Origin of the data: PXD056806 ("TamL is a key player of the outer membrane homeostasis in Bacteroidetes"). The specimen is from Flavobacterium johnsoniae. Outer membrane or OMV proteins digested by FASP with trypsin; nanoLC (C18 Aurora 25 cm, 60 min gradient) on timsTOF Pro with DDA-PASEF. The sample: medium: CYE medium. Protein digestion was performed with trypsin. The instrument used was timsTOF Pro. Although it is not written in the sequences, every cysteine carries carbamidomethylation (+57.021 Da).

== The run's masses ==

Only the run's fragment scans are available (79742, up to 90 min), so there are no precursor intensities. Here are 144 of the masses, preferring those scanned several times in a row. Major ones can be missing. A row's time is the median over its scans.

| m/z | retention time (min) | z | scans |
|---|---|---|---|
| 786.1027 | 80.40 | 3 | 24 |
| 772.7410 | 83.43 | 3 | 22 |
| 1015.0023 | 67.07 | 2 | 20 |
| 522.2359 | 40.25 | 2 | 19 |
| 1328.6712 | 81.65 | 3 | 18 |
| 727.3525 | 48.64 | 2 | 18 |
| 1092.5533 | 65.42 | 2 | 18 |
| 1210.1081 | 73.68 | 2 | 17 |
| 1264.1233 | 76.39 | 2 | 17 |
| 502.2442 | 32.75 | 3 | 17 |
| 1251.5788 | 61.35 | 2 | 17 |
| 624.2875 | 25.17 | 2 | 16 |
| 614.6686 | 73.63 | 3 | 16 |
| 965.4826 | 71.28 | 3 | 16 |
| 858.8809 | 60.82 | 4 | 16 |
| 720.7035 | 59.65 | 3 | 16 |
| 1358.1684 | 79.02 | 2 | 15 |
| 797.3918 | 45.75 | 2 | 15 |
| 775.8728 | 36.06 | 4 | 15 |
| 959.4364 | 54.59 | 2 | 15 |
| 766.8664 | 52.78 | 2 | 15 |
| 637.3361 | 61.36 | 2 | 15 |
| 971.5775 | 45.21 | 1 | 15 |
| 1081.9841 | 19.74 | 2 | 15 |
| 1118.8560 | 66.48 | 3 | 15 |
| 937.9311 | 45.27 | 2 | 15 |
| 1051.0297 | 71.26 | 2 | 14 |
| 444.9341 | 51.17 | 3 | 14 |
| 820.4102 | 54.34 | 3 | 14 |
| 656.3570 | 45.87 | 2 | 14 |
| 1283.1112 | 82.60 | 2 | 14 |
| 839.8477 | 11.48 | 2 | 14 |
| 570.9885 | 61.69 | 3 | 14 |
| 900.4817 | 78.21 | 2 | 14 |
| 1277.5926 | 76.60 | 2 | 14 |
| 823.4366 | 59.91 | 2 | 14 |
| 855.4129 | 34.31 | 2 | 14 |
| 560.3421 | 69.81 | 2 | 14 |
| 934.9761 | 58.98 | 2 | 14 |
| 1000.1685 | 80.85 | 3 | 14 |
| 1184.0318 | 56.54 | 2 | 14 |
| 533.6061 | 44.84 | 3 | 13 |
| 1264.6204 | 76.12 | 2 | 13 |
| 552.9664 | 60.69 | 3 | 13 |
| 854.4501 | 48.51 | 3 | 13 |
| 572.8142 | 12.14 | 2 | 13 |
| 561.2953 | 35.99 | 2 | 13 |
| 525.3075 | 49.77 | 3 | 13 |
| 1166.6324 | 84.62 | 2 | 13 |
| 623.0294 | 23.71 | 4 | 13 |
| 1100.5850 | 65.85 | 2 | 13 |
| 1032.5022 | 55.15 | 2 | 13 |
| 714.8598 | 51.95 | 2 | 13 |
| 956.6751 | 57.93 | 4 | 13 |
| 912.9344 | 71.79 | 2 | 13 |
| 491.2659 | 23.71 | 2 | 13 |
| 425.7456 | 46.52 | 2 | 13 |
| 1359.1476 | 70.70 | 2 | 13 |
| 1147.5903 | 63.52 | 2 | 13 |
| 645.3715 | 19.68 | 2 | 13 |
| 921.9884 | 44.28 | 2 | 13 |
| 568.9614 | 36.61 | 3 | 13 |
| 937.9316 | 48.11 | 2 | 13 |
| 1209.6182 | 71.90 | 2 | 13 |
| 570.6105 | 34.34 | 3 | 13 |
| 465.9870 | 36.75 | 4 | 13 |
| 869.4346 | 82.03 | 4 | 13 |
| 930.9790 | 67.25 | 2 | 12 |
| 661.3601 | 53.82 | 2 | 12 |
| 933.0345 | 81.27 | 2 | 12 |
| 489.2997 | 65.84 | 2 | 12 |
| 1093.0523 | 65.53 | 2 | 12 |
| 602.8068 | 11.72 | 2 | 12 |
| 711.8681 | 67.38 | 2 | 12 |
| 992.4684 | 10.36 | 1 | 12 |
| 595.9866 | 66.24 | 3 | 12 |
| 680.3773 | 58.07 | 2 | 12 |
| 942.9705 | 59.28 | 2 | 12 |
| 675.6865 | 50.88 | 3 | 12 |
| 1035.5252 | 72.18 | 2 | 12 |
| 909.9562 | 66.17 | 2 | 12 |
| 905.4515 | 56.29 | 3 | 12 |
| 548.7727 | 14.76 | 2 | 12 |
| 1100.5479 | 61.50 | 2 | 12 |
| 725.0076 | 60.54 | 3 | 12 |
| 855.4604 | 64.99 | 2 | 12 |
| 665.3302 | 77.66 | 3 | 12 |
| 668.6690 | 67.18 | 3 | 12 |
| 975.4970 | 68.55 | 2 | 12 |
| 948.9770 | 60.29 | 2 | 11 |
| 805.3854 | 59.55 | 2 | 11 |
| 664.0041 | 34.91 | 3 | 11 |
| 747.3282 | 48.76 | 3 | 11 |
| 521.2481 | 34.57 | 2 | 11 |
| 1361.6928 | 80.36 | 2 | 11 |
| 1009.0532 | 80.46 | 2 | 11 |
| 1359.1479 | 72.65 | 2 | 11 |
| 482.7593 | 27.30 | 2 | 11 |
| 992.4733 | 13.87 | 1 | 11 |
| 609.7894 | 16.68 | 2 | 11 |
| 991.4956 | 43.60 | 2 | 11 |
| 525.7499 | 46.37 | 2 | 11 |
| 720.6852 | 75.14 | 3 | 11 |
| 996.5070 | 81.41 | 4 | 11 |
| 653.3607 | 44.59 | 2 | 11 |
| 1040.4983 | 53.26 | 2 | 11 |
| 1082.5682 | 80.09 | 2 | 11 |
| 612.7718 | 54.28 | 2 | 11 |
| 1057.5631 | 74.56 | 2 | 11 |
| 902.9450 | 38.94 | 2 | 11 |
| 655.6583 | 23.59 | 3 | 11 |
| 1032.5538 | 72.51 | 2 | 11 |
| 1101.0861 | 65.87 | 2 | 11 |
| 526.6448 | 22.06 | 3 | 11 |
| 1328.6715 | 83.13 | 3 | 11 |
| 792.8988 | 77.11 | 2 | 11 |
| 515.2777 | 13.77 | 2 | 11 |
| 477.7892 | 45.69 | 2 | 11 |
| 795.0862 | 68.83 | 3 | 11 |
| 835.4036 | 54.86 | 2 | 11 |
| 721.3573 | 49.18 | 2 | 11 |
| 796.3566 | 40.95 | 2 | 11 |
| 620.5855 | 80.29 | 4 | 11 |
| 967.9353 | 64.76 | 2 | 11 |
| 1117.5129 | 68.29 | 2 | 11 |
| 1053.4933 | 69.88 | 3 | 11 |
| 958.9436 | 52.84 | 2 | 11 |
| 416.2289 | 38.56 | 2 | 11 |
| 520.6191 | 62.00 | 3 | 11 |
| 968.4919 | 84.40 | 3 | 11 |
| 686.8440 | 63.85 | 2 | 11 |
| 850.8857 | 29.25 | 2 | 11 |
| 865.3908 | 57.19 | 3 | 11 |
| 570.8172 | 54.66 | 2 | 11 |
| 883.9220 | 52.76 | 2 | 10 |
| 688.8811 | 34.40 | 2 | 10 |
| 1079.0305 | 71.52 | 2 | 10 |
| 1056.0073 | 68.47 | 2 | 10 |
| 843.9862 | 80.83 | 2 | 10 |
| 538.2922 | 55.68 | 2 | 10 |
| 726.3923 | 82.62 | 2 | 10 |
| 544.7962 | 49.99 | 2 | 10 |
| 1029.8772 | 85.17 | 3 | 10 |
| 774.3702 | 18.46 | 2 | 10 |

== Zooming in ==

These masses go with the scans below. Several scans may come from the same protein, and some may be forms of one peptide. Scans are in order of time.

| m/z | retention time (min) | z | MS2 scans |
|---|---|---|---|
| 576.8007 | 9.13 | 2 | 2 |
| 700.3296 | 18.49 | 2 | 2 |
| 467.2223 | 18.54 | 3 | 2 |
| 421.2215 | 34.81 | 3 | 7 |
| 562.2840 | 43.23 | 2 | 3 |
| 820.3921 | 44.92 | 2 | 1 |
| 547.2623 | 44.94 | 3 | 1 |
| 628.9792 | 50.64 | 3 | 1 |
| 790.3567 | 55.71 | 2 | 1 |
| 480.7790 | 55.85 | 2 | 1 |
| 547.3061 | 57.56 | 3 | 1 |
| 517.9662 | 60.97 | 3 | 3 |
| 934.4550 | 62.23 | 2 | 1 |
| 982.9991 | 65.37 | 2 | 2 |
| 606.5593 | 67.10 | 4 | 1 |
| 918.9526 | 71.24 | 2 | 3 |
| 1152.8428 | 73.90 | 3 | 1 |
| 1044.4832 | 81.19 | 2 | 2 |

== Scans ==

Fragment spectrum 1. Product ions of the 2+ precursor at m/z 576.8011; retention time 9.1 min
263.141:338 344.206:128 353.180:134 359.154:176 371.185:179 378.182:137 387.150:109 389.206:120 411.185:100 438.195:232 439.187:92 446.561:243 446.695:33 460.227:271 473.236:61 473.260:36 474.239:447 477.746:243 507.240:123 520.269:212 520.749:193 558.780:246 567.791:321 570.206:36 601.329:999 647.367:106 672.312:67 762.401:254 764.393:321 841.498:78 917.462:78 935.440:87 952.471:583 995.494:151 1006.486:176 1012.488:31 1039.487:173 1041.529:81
Peak labels: 473.236 is y4, 601.329 is y5 +K, 764.393 is y6 +Y, 952.471 is y8 +ST, 389.206 is b4, 1006.486 is b9, 359.154 is y3-NH3, 935.440 is y8-NH3, 567.791 is p-H2O^2
Best hit: LSSTYKPNDK, probability 99%
Source protein: Hypothetical lipoprotein (Fjoh_1485, A5FJV5)

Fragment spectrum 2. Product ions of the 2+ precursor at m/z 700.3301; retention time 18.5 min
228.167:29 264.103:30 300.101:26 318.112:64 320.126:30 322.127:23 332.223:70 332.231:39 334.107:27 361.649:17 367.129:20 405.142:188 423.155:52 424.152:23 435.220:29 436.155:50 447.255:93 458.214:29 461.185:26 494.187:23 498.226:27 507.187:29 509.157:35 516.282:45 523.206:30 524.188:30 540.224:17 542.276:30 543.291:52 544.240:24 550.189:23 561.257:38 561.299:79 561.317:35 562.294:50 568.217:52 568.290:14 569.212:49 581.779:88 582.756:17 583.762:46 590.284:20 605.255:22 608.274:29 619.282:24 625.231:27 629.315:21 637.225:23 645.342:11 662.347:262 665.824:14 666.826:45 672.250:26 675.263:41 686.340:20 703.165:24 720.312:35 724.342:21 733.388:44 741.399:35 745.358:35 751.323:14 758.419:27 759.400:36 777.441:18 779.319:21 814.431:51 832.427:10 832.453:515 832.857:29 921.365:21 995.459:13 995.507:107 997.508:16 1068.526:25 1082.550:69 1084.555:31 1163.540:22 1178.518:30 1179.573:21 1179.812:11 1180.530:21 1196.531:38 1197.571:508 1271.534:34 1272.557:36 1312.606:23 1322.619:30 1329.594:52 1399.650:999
Peak labels: 332.231 is y3 +KGK, 447.255 is y4 +D, 561.299 is y5 +N, 662.347 is y6 +T, 832.453 is y8 +GI, 995.507 is y9 +Y, 1082.550 is y10 +S, 1197.571 is y11 +D, 318.112 is b3 +AMD, 405.142 is b4 +S, 568.217 is b5 +Y, 625.231 is b6 +G, 1196.531 is b11, 543.291 is y5-H2O, 758.419 is y7-NH3, 814.431 is y8-H2O, 1179.573 is y11-H2O, 1180.530 is y11-NH3, 590.284 is y11-H2O^2, 300.101 is b3-H2O, 550.189 is b5-H2O, 720.312 is b7-H2O, 1178.518 is b11-H2O, 1399.650 is p, 334.107 is int. MDS
Best hit: AMDSYGITNDKGK, probability 99%
Source protein: Hypothetical lipoprotein (Fjoh_1485, A5FJV5)

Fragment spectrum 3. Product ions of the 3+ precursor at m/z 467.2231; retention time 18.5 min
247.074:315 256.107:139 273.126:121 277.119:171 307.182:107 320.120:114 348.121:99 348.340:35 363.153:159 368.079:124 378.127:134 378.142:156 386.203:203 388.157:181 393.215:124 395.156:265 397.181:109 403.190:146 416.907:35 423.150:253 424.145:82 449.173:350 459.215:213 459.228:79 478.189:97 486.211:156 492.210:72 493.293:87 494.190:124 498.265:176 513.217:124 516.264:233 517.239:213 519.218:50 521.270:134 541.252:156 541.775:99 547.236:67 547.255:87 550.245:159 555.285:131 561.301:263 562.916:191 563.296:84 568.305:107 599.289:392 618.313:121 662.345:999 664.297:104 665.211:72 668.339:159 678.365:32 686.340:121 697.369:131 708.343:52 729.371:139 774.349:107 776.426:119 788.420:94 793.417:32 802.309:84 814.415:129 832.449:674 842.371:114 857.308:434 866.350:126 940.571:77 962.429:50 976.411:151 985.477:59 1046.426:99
The same neutral mass as scan 2, at another charge and at about the same time. Shared peaks include that scan's y5, y6 and y8.
Peak labels: 561.301 is y5, 662.345 is y6 +T, 832.449 is y8 +GI, 498.265 is y9^2 +Y, 541.775 is y10^2 +S, 599.289 is y11^2 +D, 386.203 is int. GITN, 423.150 is int. DSYG, 459.215 is int. TNDK
Best hit: AMDSYGITNDKGK, probability 99%
Source protein: Hypothetical lipoprotein (Fjoh_1485, A5FJV5)

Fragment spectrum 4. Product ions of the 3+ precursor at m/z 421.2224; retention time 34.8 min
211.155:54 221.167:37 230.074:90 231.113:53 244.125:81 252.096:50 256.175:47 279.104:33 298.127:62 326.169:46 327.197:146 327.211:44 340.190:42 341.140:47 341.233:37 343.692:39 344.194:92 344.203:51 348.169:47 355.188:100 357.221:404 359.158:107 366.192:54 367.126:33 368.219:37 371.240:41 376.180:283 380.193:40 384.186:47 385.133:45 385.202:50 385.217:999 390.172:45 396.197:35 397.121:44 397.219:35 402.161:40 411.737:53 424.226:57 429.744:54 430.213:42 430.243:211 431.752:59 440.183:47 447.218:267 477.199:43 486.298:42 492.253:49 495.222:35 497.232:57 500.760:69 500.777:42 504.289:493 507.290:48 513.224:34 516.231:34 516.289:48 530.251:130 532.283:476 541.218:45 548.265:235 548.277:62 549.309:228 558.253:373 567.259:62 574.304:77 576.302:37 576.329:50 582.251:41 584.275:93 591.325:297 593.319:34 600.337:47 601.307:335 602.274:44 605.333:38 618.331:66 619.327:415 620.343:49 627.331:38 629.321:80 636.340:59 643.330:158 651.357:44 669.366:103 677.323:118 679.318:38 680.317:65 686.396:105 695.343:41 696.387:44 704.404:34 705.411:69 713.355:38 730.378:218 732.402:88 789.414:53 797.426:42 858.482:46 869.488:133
Peak labels: 376.180 is y3 +NDK, 447.218 is y4 +A, 530.251 is y5 +T(-h2o), 643.330 is y6 +I, 730.378 is y7 +S, 256.175 is b2 +RV, 385.217 is b3 +E, 532.283 is b4 +F, 619.327 is b5 +S, 732.402 is b6 +I, 500.760 is b9^2 +T(-h2o)AN, 244.125 is y2-H2O, 359.158 is y3-NH3, 513.224 is y5-NH3, 713.355 is y7-NH3, 430.213 is y8-H2O^2, 495.222 is y9-NH3^2, 601.307 is b5-H2O, 797.426 is b7-H2O, 492.253 is b9-NH3^2, 357.221 is a3, 504.289 is a4, 591.325 is a5, 704.404 is a6, 230.074 is int. ND
Best hit: RVEFSIT(-h2o)ANDK, probability 85%; or something else, probability 15%
Source protein: OmpA/MotB domain protein (Fjoh_0258, A5FNC8)

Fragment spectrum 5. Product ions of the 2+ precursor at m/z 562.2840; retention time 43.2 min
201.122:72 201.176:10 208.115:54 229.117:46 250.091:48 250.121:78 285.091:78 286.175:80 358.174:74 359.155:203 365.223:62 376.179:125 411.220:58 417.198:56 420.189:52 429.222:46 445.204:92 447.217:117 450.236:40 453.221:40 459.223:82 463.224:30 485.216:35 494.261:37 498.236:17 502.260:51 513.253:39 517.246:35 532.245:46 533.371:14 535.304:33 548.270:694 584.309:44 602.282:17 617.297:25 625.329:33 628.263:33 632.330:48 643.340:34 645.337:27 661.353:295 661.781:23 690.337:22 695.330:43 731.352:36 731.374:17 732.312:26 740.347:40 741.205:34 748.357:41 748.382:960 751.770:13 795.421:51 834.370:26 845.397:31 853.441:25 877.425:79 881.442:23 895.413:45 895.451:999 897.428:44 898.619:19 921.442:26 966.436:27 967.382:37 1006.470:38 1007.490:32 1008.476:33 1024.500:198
Peak labels: 376.179 is y3 +NDK, 447.217 is y4 +A, 548.270 is y5 +T, 661.353 is y6 +I, 895.451 is y8 +FS, 1024.500 is y9 +E, 229.117 is b2 +VE, 463.224 is b4 +FS, 748.382 is b7 +ITA, 359.155 is y3-NH3, 643.340 is y6-H2O, 731.352 is y7-NH3, 877.425 is y8-H2O, 1006.470 is y9-H2O, 358.174 is b3-H2O, 445.204 is b4-H2O, 845.397 is b8-NH3, 201.122 is a2, 286.175 is int. ITA
Best hit: VEFSITANDK, probability 99%
Source protein: OmpA/MotB domain protein (Fjoh_0258, A5FNC8)

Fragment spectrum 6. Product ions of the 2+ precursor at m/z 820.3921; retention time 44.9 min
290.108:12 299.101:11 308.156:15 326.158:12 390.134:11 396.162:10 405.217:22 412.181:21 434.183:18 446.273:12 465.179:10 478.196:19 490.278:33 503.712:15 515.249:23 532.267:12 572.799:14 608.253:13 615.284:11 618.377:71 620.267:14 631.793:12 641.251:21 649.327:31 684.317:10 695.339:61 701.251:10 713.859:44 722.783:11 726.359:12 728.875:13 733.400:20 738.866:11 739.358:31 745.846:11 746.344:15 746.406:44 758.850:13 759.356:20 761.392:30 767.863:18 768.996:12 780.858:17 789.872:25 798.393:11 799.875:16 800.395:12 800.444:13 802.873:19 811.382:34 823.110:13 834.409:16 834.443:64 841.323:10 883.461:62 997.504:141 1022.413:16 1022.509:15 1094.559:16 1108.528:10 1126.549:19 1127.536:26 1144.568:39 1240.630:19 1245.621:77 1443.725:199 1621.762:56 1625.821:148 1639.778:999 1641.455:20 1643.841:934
Peak labels: 490.278 is y4, 618.377 is y5 +K, 733.400 is y6 +D, 834.443 is y7 +T, 997.504 is y8 +Y, 1144.568 is y9 +F, 572.799 is y9^2, 1245.621 is y10 +T, 695.339 is y12^2 +GS, 738.866 is y13^2 +S, 1022.413 is b9, 1126.549 is y9-H2O, 1127.536 is y9-NH3, 478.196 is b5-H2O, 615.284 is b11-H2O^2, 811.382 is p-H2O^2, 1639.778 is p
Best hit: YSGSTFYTDKPFAR, probability 99%
Source protein: Hypothetical lipoprotein (Fjoh_1485, A5FJV5)

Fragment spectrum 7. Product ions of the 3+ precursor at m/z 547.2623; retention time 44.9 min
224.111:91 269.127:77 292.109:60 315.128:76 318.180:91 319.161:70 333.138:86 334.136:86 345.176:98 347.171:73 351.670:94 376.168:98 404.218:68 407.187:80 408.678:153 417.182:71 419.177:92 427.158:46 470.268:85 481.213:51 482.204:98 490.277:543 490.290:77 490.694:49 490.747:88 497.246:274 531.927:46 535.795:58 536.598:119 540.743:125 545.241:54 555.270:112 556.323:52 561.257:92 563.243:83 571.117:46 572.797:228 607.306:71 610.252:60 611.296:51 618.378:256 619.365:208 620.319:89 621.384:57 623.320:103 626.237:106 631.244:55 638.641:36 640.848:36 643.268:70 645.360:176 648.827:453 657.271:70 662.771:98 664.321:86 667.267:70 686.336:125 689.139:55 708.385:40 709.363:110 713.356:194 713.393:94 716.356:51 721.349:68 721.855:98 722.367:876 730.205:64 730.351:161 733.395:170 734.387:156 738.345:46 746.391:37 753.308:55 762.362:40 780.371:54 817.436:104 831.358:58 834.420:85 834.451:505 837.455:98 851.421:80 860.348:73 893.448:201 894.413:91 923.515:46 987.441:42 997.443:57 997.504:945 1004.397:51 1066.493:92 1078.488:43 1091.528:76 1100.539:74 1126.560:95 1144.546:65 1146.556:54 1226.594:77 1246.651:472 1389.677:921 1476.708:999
Same neutral mass as scan 6, in a different charge state and at about the same time. The peaks in common include that scan's y4, y5, y6, y7, y8 and y9^2.
Peak labels: 490.277 is y4, 618.378 is y5 +K, 733.395 is y6 +D, 834.451 is y7 +T, 997.504 is y8 +Y, 572.797 is y9^2 +F, 623.320 is y10^2 +T, 1389.677 is y12 +GS, 1476.708 is y13 +S, 643.268 is b6, 817.436 is y7-NH3, 490.747 is y8-NH3^2, 1126.560 is y9-H2O, 686.336 is y12-H2O^2, 730.351 is y13-NH3^2, 1004.397 is b9-H2O, 333.138 is int. SGST, 345.176 is int. TDK
Best hit: YSGSTFYTDKPFAR, probability 99%
Source protein: Hypothetical lipoprotein (Fjoh_1485, A5FJV5)

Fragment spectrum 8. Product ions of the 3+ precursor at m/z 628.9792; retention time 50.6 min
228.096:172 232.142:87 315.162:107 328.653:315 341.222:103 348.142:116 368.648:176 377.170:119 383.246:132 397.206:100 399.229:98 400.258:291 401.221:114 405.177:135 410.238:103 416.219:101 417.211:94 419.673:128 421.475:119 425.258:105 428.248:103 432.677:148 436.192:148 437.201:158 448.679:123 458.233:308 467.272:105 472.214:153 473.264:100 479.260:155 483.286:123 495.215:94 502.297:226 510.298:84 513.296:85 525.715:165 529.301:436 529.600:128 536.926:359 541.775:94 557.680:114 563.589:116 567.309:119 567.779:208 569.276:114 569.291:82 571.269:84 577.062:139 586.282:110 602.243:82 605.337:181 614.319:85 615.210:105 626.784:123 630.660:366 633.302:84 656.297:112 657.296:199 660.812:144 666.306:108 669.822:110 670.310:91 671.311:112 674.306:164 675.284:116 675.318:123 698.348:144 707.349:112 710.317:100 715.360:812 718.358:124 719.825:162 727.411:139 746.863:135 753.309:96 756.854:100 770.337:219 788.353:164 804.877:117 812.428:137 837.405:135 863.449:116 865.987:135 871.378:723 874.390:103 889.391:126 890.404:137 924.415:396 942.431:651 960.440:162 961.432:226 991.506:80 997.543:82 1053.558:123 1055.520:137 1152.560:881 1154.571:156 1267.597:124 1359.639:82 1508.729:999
Peak labels: 232.142 is y2 +GR, 458.233 is y4 +PE, 674.306 is y6 +DT, 788.353 is y7 +N, 889.391 is y8 +T, 960.440 is y9 +A, 416.219 is b5, 529.301 is b6 +I, 715.360 is b8 +AD, 812.428 is b9 +P, 656.297 is y6-H2O, 657.296 is y6-NH3, 328.653 is y6-H2O^2, 770.337 is y7-H2O, 871.378 is y8-H2O, 436.192 is y8-H2O^2, 942.431 is y9-H2O, 472.214 is y9-NH3^2, 1055.520 is y10-H2O, 1152.560 is y11-H2O, 1267.597 is y12-H2O, 669.822 is y13-H2O^2, 670.310 is y13-NH3^2, 1508.729 is y15-H2O, 228.096 is b3-H2O, 397.206 is int. IADP
Best hit: TSGLGIADPIATNDTPEGR, probability 99%
Source protein: OmpA/MotB domain protein (Fjoh_0258, A5FNC8)

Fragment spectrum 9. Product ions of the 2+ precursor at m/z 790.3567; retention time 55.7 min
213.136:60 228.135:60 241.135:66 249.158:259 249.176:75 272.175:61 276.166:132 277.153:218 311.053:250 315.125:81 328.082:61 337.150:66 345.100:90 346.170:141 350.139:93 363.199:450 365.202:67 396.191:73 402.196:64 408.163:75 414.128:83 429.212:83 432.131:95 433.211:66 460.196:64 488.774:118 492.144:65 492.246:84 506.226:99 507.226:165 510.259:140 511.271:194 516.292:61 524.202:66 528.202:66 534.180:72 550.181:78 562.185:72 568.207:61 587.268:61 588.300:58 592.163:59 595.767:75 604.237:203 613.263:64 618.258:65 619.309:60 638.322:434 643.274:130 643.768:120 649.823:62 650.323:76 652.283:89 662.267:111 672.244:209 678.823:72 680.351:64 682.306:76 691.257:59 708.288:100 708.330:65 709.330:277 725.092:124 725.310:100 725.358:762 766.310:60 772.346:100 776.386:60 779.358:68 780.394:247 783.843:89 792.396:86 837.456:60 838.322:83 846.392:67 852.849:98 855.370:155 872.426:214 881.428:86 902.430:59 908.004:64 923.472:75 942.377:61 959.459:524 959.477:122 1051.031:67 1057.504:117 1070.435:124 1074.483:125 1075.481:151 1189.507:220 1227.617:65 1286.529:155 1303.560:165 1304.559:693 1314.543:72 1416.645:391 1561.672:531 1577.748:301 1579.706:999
Peak labels: 276.166 is y2 +TR, 363.199 is y3 +S, 510.259 is y4 +F, 638.322 is y5 +Q, 725.358 is y6 +S, 872.426 is y7 +F, 959.459 is y8 +S, 1074.483 is y9 +D, 1189.507 is y10 +D, 1303.560 is y11 +N, 652.283 is y11^2, 1416.645 is y12 +L, 277.153 is b2 +YL, 506.226 is b4 +ND, 708.288 is b6 +DS, 942.377 is b8 +FS, 1070.435 is b9 +Q, 1304.559 is b11 +FS, 346.170 is y3-NH3, 708.330 is y6-NH3, 643.274 is y11-H2O^2, 643.768 is y11-NH3^2, 691.257 is b6-NH3, 838.322 is b7-NH3, 1286.529 is b11-H2O, 249.158 is a2, 1579.706 is p, 228.135 is int. LN, 1075.481 is y9 iso1
Best hit: YLNDDSFSQFSTR, probability 99%
Source protein: Hypothetical lipoprotein (Fjoh_1485, A5FJV5)

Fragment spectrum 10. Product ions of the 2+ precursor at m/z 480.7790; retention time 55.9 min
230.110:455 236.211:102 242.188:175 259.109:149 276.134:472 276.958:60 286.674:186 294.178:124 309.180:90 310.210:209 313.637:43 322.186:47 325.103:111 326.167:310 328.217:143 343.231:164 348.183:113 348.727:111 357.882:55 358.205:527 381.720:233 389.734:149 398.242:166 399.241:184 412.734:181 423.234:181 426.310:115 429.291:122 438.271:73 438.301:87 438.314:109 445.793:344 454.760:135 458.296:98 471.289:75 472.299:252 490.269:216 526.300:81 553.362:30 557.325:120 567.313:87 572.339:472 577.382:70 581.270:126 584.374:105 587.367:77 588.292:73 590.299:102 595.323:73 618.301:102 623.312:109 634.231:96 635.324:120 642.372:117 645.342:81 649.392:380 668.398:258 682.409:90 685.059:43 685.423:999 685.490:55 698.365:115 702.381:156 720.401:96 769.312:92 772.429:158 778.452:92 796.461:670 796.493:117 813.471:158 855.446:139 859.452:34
Peak labels: 230.110 is y2 +PN, 358.205 is y3 +K, 471.289 is y4 +L, 572.339 is y5 +T, 286.674 is y5^2, 685.423 is y6 +L, 813.471 is y7 +Q, 276.134 is b2 +FQ, 490.269 is b4 +LT, 668.398 is y6-NH3, 796.461 is y7-NH3, 398.242 is y7-H2O^2, 259.109 is b2-NH3, 343.231 is int. TLK
Best hit: FQLTLKPN, probability 99%
Source protein: Hypothetical lipoprotein (Fjoh_1485, A5FJV5)

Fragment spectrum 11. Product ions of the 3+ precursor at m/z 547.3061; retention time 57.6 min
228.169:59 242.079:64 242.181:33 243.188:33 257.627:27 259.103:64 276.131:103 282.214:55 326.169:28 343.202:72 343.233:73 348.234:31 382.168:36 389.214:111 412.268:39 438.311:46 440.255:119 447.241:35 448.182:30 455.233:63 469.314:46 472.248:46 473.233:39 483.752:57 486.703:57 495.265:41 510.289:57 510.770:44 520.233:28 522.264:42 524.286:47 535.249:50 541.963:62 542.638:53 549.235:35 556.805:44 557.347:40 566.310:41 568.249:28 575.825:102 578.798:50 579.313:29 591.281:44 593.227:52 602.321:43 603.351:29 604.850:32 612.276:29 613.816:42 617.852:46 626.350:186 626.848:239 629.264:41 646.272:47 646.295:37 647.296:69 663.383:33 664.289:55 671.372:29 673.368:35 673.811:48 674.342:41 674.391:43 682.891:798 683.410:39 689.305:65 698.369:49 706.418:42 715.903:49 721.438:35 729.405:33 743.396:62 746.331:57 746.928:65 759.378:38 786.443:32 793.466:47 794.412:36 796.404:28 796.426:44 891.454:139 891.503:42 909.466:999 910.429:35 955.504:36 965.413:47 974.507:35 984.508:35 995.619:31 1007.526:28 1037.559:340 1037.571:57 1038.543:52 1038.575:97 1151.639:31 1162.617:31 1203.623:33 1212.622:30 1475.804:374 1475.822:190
Against scan 10, this peptide measures about 679.35 Da heavier. Recurring here: scan 10's b2. Shifted by that mass, divided by the ion's charge: that scan's y2 to 909.466 (y8 here), y3 to 1037.559 (y9 here), y5^2 to 626.350 (y11^2 here).
Peak labels: 510.289 is y4, 698.369 is y6 +TS, 909.466 is y8 +PN, 455.233 is y8^2, 1037.559 is y9 +K, 575.825 is y10^2 +L, 626.350 is y11^2 +T, 682.891 is y12^2 +L, 746.928 is y13^2 +Q, 276.131 is b2 +FQ, 389.214 is b3 +L, 603.351 is b5 +TL, 228.169 is y2-H2O, 579.313 is y5-H2O, 794.412 is y7-H2O, 891.454 is y8-H2O, 510.770 is y9-NH3^2, 259.103 is b2-NH3, 472.248 is b4-H2O, 473.233 is b4-NH3, 556.805 is b10-H2O^2, 1475.804 is b13-H2O, 343.233 is int. TLK, 664.289 is int. PNTSYT, 626.848 is y11^2 iso1
Best hit: FQLTLKPNTSYTVK, probability 99%
Source protein: Hypothetical lipoprotein (Fjoh_1485, A5FJV5)

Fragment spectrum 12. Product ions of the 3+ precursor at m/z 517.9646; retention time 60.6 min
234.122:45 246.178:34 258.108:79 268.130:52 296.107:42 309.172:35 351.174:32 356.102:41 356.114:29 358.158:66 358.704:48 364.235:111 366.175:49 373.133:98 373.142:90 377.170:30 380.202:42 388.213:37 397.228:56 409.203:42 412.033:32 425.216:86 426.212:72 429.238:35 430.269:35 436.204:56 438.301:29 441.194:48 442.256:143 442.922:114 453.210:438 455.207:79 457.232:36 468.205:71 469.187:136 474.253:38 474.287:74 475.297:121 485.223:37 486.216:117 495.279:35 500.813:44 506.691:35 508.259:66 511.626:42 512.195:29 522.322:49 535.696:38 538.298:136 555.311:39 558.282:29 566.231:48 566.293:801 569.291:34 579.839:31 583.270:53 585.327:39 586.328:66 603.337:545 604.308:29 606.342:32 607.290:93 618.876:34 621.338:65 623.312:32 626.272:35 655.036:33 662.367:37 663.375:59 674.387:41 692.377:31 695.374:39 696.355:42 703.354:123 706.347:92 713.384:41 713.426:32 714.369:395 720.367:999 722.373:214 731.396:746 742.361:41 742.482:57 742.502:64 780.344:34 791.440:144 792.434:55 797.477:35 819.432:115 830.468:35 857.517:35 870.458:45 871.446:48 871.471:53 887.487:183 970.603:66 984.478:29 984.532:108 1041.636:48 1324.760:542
Peak labels: 742.502 is y6, 857.517 is y7 +D, 970.603 is y8 +I, 1041.636 is y9 +A, 1324.760 is y12 +PAD, 442.256 is y12^3, 695.374 is b7
Best hit: NIPADAIDKVQVLR, probability 90%
Source protein: Hypothetical lipoprotein (Fjoh_1485, A5FJV5)
Looks chimeric with: SDIHLPGVQEDLVK/3 at m/z 517.28, with 453.210 is b4, 566.293 is b5, 603.337 is y5, 720.367 is b7, 731.396 is y6, 819.432 is b8, 887.487 is y8, 984.532 is y9

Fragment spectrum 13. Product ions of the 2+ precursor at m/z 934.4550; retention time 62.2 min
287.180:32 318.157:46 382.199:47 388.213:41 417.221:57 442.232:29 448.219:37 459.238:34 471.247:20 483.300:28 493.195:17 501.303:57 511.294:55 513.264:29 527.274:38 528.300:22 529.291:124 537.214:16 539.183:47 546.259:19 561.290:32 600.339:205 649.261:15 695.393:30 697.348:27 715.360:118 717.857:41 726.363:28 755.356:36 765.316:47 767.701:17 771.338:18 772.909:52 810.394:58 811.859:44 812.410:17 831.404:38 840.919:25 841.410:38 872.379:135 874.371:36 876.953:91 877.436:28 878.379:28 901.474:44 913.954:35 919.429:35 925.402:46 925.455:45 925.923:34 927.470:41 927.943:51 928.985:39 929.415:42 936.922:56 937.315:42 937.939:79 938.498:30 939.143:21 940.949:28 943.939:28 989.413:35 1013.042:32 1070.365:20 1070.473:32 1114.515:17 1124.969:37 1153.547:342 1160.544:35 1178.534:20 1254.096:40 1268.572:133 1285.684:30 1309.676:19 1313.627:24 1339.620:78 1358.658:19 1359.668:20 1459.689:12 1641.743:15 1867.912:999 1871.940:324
Peak labels: 771.338 is y7, 872.379 is y8 +T, 1153.547 is y11 +PIA, 1268.572 is y12 +D, 1339.620 is y13 +A, 755.356 is y15^2 +GI, 529.291 is b6, 600.339 is b7 +A, 715.360 is b8 +D, 812.410 is b9 +P, 925.402 is y9-H2O, 717.857 is y14-H2O^2, 831.404 is y17-H2O^2, 511.294 is b6-H2O, 697.348 is b8-H2O, 501.303 is a6, 925.455 is p-H2O^2
Best hit: TSGLGIADPIATN(-nh3)DTPEGR, probability 35%; or something else, probability 65%
Source protein: OmpA/MotB domain protein (Fjoh_0258, A5FNC8), if the peptide is right

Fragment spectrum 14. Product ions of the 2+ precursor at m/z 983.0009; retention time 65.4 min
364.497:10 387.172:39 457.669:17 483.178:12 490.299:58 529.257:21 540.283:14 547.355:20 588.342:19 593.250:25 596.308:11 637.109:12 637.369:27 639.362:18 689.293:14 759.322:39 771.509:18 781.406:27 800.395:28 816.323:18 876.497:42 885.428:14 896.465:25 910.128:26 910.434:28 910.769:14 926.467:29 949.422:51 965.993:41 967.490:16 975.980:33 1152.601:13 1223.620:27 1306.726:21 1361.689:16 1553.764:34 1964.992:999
Peak labels: 490.299 is y4, 637.369 is y5 +F, 1152.601 is y10, 1223.620 is y11 +A, 529.257 is b5, 910.434 is b9-H2O, 1964.992 is p
Best hit: ESVVNNVADAESIFTNKK, probability 90%
Source protein: Hypothetical lipoprotein (Fjoh_1485, A5FJV5)

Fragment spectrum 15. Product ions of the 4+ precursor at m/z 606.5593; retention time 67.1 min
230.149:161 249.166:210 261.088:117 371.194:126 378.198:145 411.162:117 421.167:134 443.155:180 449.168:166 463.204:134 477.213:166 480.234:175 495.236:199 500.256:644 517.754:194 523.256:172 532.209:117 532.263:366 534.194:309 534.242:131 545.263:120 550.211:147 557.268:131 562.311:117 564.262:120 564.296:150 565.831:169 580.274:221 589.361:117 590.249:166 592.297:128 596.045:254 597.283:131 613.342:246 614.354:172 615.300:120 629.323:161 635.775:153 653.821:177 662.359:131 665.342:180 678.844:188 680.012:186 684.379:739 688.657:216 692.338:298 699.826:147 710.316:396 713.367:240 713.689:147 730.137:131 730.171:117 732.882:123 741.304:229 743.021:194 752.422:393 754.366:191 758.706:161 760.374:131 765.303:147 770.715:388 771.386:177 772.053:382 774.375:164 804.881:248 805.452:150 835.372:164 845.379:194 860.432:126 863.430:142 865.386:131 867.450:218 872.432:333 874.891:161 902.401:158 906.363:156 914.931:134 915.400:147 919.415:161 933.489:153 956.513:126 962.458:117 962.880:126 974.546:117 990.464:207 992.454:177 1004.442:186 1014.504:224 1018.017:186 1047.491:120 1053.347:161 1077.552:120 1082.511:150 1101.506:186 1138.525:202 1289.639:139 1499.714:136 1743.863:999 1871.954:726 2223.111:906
Relative to scan 1, this peptide measures about 1270.62 Da heavier. Shifted by that mass: that scan's y4 to 1743.863 (y14 here), y5 to 1871.954 (y15 here), y8 to 2223.111 (y18 here).
Peak labels: 589.361 is y5, 752.422 is y6 +Y, 867.450 is y7 +D, 1014.504 is y8 +F, 1289.639 is y10 +FQ, 1743.863 is y14, 872.432 is y14^2, 1871.954 is y15 +K, 1018.017 is y16^2 +Y, 2223.111 is y18 +ST, 770.715 is y19^3 +S, 230.149 is y2-H2O, 863.430 is y14-H2O^2, 371.194 is b4-H2O, 662.359 is b6-H2O, 495.236 is b9-NH3^2
Best hit: LSSTYKPNDKFQFDYDILTK, probability 99%
Source protein: Hypothetical lipoprotein (Fjoh_1485, A5FJV5)

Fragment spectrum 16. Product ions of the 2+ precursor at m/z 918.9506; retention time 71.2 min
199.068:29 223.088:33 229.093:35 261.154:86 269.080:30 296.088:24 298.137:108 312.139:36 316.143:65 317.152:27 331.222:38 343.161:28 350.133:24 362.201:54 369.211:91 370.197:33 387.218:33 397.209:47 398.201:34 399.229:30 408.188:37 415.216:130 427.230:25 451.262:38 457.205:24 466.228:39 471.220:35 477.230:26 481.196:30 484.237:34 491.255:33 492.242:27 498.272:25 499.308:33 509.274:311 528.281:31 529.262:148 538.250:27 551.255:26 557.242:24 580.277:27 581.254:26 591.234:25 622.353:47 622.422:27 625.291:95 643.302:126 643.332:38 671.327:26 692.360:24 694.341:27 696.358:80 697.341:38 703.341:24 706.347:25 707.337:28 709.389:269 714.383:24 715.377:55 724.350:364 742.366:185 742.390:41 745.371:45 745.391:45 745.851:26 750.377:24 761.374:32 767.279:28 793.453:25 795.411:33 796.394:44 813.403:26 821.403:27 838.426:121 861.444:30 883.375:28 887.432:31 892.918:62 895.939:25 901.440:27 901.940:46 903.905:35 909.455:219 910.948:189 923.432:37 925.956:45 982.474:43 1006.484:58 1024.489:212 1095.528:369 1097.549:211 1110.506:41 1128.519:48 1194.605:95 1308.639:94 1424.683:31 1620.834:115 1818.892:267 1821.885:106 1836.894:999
Against scan 14, this peptide measures about 128.10 Da lighter. Shared peaks include that scan's b5. Shifted by that mass: that scan's y4 to 362.201 (y3 here), y5 to 509.274 (y4 here), y10 to 1024.489 (y9 here), y11 to 1095.528 (y10 here).
Peak labels: 261.154 is y2 +NK, 362.201 is y3 +T, 509.274 is y4 +F, 622.353 is y5 +I, 709.389 is y6 +S, 838.426 is y7 +E, 909.455 is y8 +A, 1024.489 is y9 +D, 1095.528 is y10 +A, 1194.605 is y11 +V, 1308.639 is y12 +N, 761.374 is y14^2 +VN, 1620.834 is y15 +V, 415.216 is b4, 529.262 is b5 +N, 643.302 is b6 +N, 742.366 is b7 +V, 813.403 is b8 +A, 1128.519 is b11 +DAE, 491.255 is y4-H2O, 492.242 is y4-NH3, 692.360 is y6-NH3, 821.403 is y7-NH3, 1006.484 is y9-H2O, 703.341 is y13-NH3^2, 199.068 is b2-H2O, 298.137 is b3-H2O, 397.209 is b4-H2O, 625.291 is b6-H2O, 724.350 is b7-H2O, 795.411 is b8-H2O, 796.394 is b8-NH3, 1110.506 is b11-H2O, 1836.894 is p, 229.093 is int. NN, 427.230 is int. VVNN, 477.230 is int. ESIF
Best hit: ESVVNNVADAESIFTNK, probability 99%
Source protein: Hypothetical lipoprotein (Fjoh_1485, A5FJV5)

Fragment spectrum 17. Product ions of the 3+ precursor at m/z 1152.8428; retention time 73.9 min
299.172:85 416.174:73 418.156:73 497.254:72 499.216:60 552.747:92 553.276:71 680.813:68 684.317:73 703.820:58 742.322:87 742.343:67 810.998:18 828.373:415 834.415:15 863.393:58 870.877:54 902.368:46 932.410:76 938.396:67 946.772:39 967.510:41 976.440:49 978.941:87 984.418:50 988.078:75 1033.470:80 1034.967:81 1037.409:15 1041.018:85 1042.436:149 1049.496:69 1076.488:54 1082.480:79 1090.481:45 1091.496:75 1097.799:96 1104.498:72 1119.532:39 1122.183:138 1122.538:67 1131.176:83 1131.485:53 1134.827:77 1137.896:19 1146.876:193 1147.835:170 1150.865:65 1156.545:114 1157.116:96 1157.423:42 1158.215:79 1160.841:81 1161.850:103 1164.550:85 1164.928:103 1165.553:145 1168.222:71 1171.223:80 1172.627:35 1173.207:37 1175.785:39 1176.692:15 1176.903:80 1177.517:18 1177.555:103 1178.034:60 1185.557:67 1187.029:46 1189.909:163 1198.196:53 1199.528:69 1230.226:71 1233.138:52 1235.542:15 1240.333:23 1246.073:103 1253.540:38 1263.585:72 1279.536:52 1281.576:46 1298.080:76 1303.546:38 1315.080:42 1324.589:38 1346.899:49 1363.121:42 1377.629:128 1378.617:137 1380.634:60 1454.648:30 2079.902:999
Peak labels: 553.276 is y5, 684.317 is y6 +M, 828.373 is y8 +SG, 1076.488 is y10 +TF, 2079.902 is y19, 1298.080 is y24^2, 416.174 is b4, 976.440 is b9, 1104.498 is b10 +Q, 1377.629 is b13 +SSV, 1303.546 is y12-NH3, 299.172 is int. NLA
Best hit: TQADFEGINQSSVPYNSNLADETFSGMGTYGR, probability 90%
Source protein: Hypothetical lipoprotein (Fjoh_1485, A5FJV5)

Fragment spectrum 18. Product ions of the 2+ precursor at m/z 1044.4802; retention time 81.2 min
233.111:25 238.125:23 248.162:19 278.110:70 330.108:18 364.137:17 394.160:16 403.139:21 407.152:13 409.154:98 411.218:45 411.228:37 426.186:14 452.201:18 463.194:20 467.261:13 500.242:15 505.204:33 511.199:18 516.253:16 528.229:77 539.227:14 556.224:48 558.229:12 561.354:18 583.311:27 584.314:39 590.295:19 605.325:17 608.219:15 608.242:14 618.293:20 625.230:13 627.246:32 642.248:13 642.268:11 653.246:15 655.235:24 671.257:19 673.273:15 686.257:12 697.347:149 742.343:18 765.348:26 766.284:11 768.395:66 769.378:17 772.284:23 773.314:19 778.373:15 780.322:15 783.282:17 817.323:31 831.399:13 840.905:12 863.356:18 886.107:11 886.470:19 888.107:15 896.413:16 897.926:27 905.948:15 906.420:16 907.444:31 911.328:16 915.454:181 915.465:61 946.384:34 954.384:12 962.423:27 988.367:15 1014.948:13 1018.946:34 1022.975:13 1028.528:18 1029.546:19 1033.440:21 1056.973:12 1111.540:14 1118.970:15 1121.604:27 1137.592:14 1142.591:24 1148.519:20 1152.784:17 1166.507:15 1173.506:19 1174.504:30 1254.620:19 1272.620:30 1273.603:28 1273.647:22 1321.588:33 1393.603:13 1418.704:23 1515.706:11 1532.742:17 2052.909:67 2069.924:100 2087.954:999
Peak labels: 248.162 is y2 +TK, 411.228 is y3 +Y, 583.311 is y5 +AT, 697.347 is y6 +N, 768.395 is y7 +A, 915.454 is y8 +F, 1028.528 is y9 +I, 1142.591 is y10 +N, 1418.704 is y12 +FE, 1532.742 is y13 +N, 278.110 is b2 +YN, 409.154 is b3 +M, 556.224 is b4 +F, 817.323 is b6 +NF, 946.384 is b7 +E, 1173.506 is b9 +NI, 1254.620 is y11-NH3, 1515.706 is y13-NH3, 831.399 is y14-H2O^2, 653.246 is b5-NH3, 528.229 is a4, 2087.954 is p, 505.204 is int. NFEN
Best hit: YNMFNFENIFANATYTK, probability 99%
Source protein: Hypothetical lipoprotein (Fjoh_1485, A5FJV5)

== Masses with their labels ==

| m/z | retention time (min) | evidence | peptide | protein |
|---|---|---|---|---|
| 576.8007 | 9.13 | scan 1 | LSSTYKPNDK | Hypothetical lipoprotein (A5FJV5) |
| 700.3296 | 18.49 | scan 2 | AMDSYGITNDKGK | Hypothetical lipoprotein (A5FJV5) |
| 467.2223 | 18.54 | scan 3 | AMDSYGITNDKGK | Hypothetical lipoprotein (A5FJV5) |
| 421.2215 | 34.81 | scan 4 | RVEFSIT(-h2o)ANDK | OmpA/MotB domain protein (A5FNC8) |
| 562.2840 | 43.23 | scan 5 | VEFSITANDK | OmpA/MotB domain protein (A5FNC8) |
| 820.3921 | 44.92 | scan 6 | YSGSTFYTDKPFAR | Hypothetical lipoprotein (A5FJV5) |
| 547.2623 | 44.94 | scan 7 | YSGSTFYTDKPFAR | Hypothetical lipoprotein (A5FJV5) |
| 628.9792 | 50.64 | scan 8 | TSGLGIADPIATNDTPEGR | OmpA/MotB domain protein (A5FNC8) |
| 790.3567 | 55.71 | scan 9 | YLNDDSFSQFSTR | Hypothetical lipoprotein (A5FJV5) |
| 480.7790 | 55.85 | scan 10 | FQLTLKPN | Hypothetical lipoprotein (A5FJV5) |
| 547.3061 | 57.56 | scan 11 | FQLTLKPNTSYTVK | Hypothetical lipoprotein (A5FJV5) |
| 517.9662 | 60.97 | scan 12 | NIPADAIDKVQVLR | Hypothetical lipoprotein (A5FJV5) |
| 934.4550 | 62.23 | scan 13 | TSGLGIADPIATN(-nh3)DTPEGR (only a guess) | OmpA/MotB domain protein (A5FNC8), if the peptide is right |
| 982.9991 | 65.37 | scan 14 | ESVVNNVADAESIFTNKK | Hypothetical lipoprotein (A5FJV5) |
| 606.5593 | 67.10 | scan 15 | LSSTYKPNDKFQFDYDILTK | Hypothetical lipoprotein (A5FJV5) |
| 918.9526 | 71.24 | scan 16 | ESVVNNVADAESIFTNK | Hypothetical lipoprotein (A5FJV5) |
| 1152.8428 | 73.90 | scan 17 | TQADFEGINQSSVPYNSNLADETFSGMGTYGR | Hypothetical lipoprotein (A5FJV5) |
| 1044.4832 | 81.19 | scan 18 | YNMFNFENIFANATYTK | Hypothetical lipoprotein (A5FJV5) |

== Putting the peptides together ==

- Scans 1, 2, 3, 6, 7, 9, 10, 11, 12, 14, 15, 16, 17 and 18: 12 peptides of Hypothetical lipoprotein (Fjoh_1485, A5FJV5). These scans cover residues 49-75, 187-200, 385-404, 417-434, 674-690, 697-728, 790-803 and 864-876 of its 895 residues.
- Scans 4, 5 and 8: 3 peptides of OmpA/MotB domain protein (Fjoh_0258, A5FNC8). These scans cover residues 187-205 and 210-220 of its 231 residues. Scan 13 may belong here too.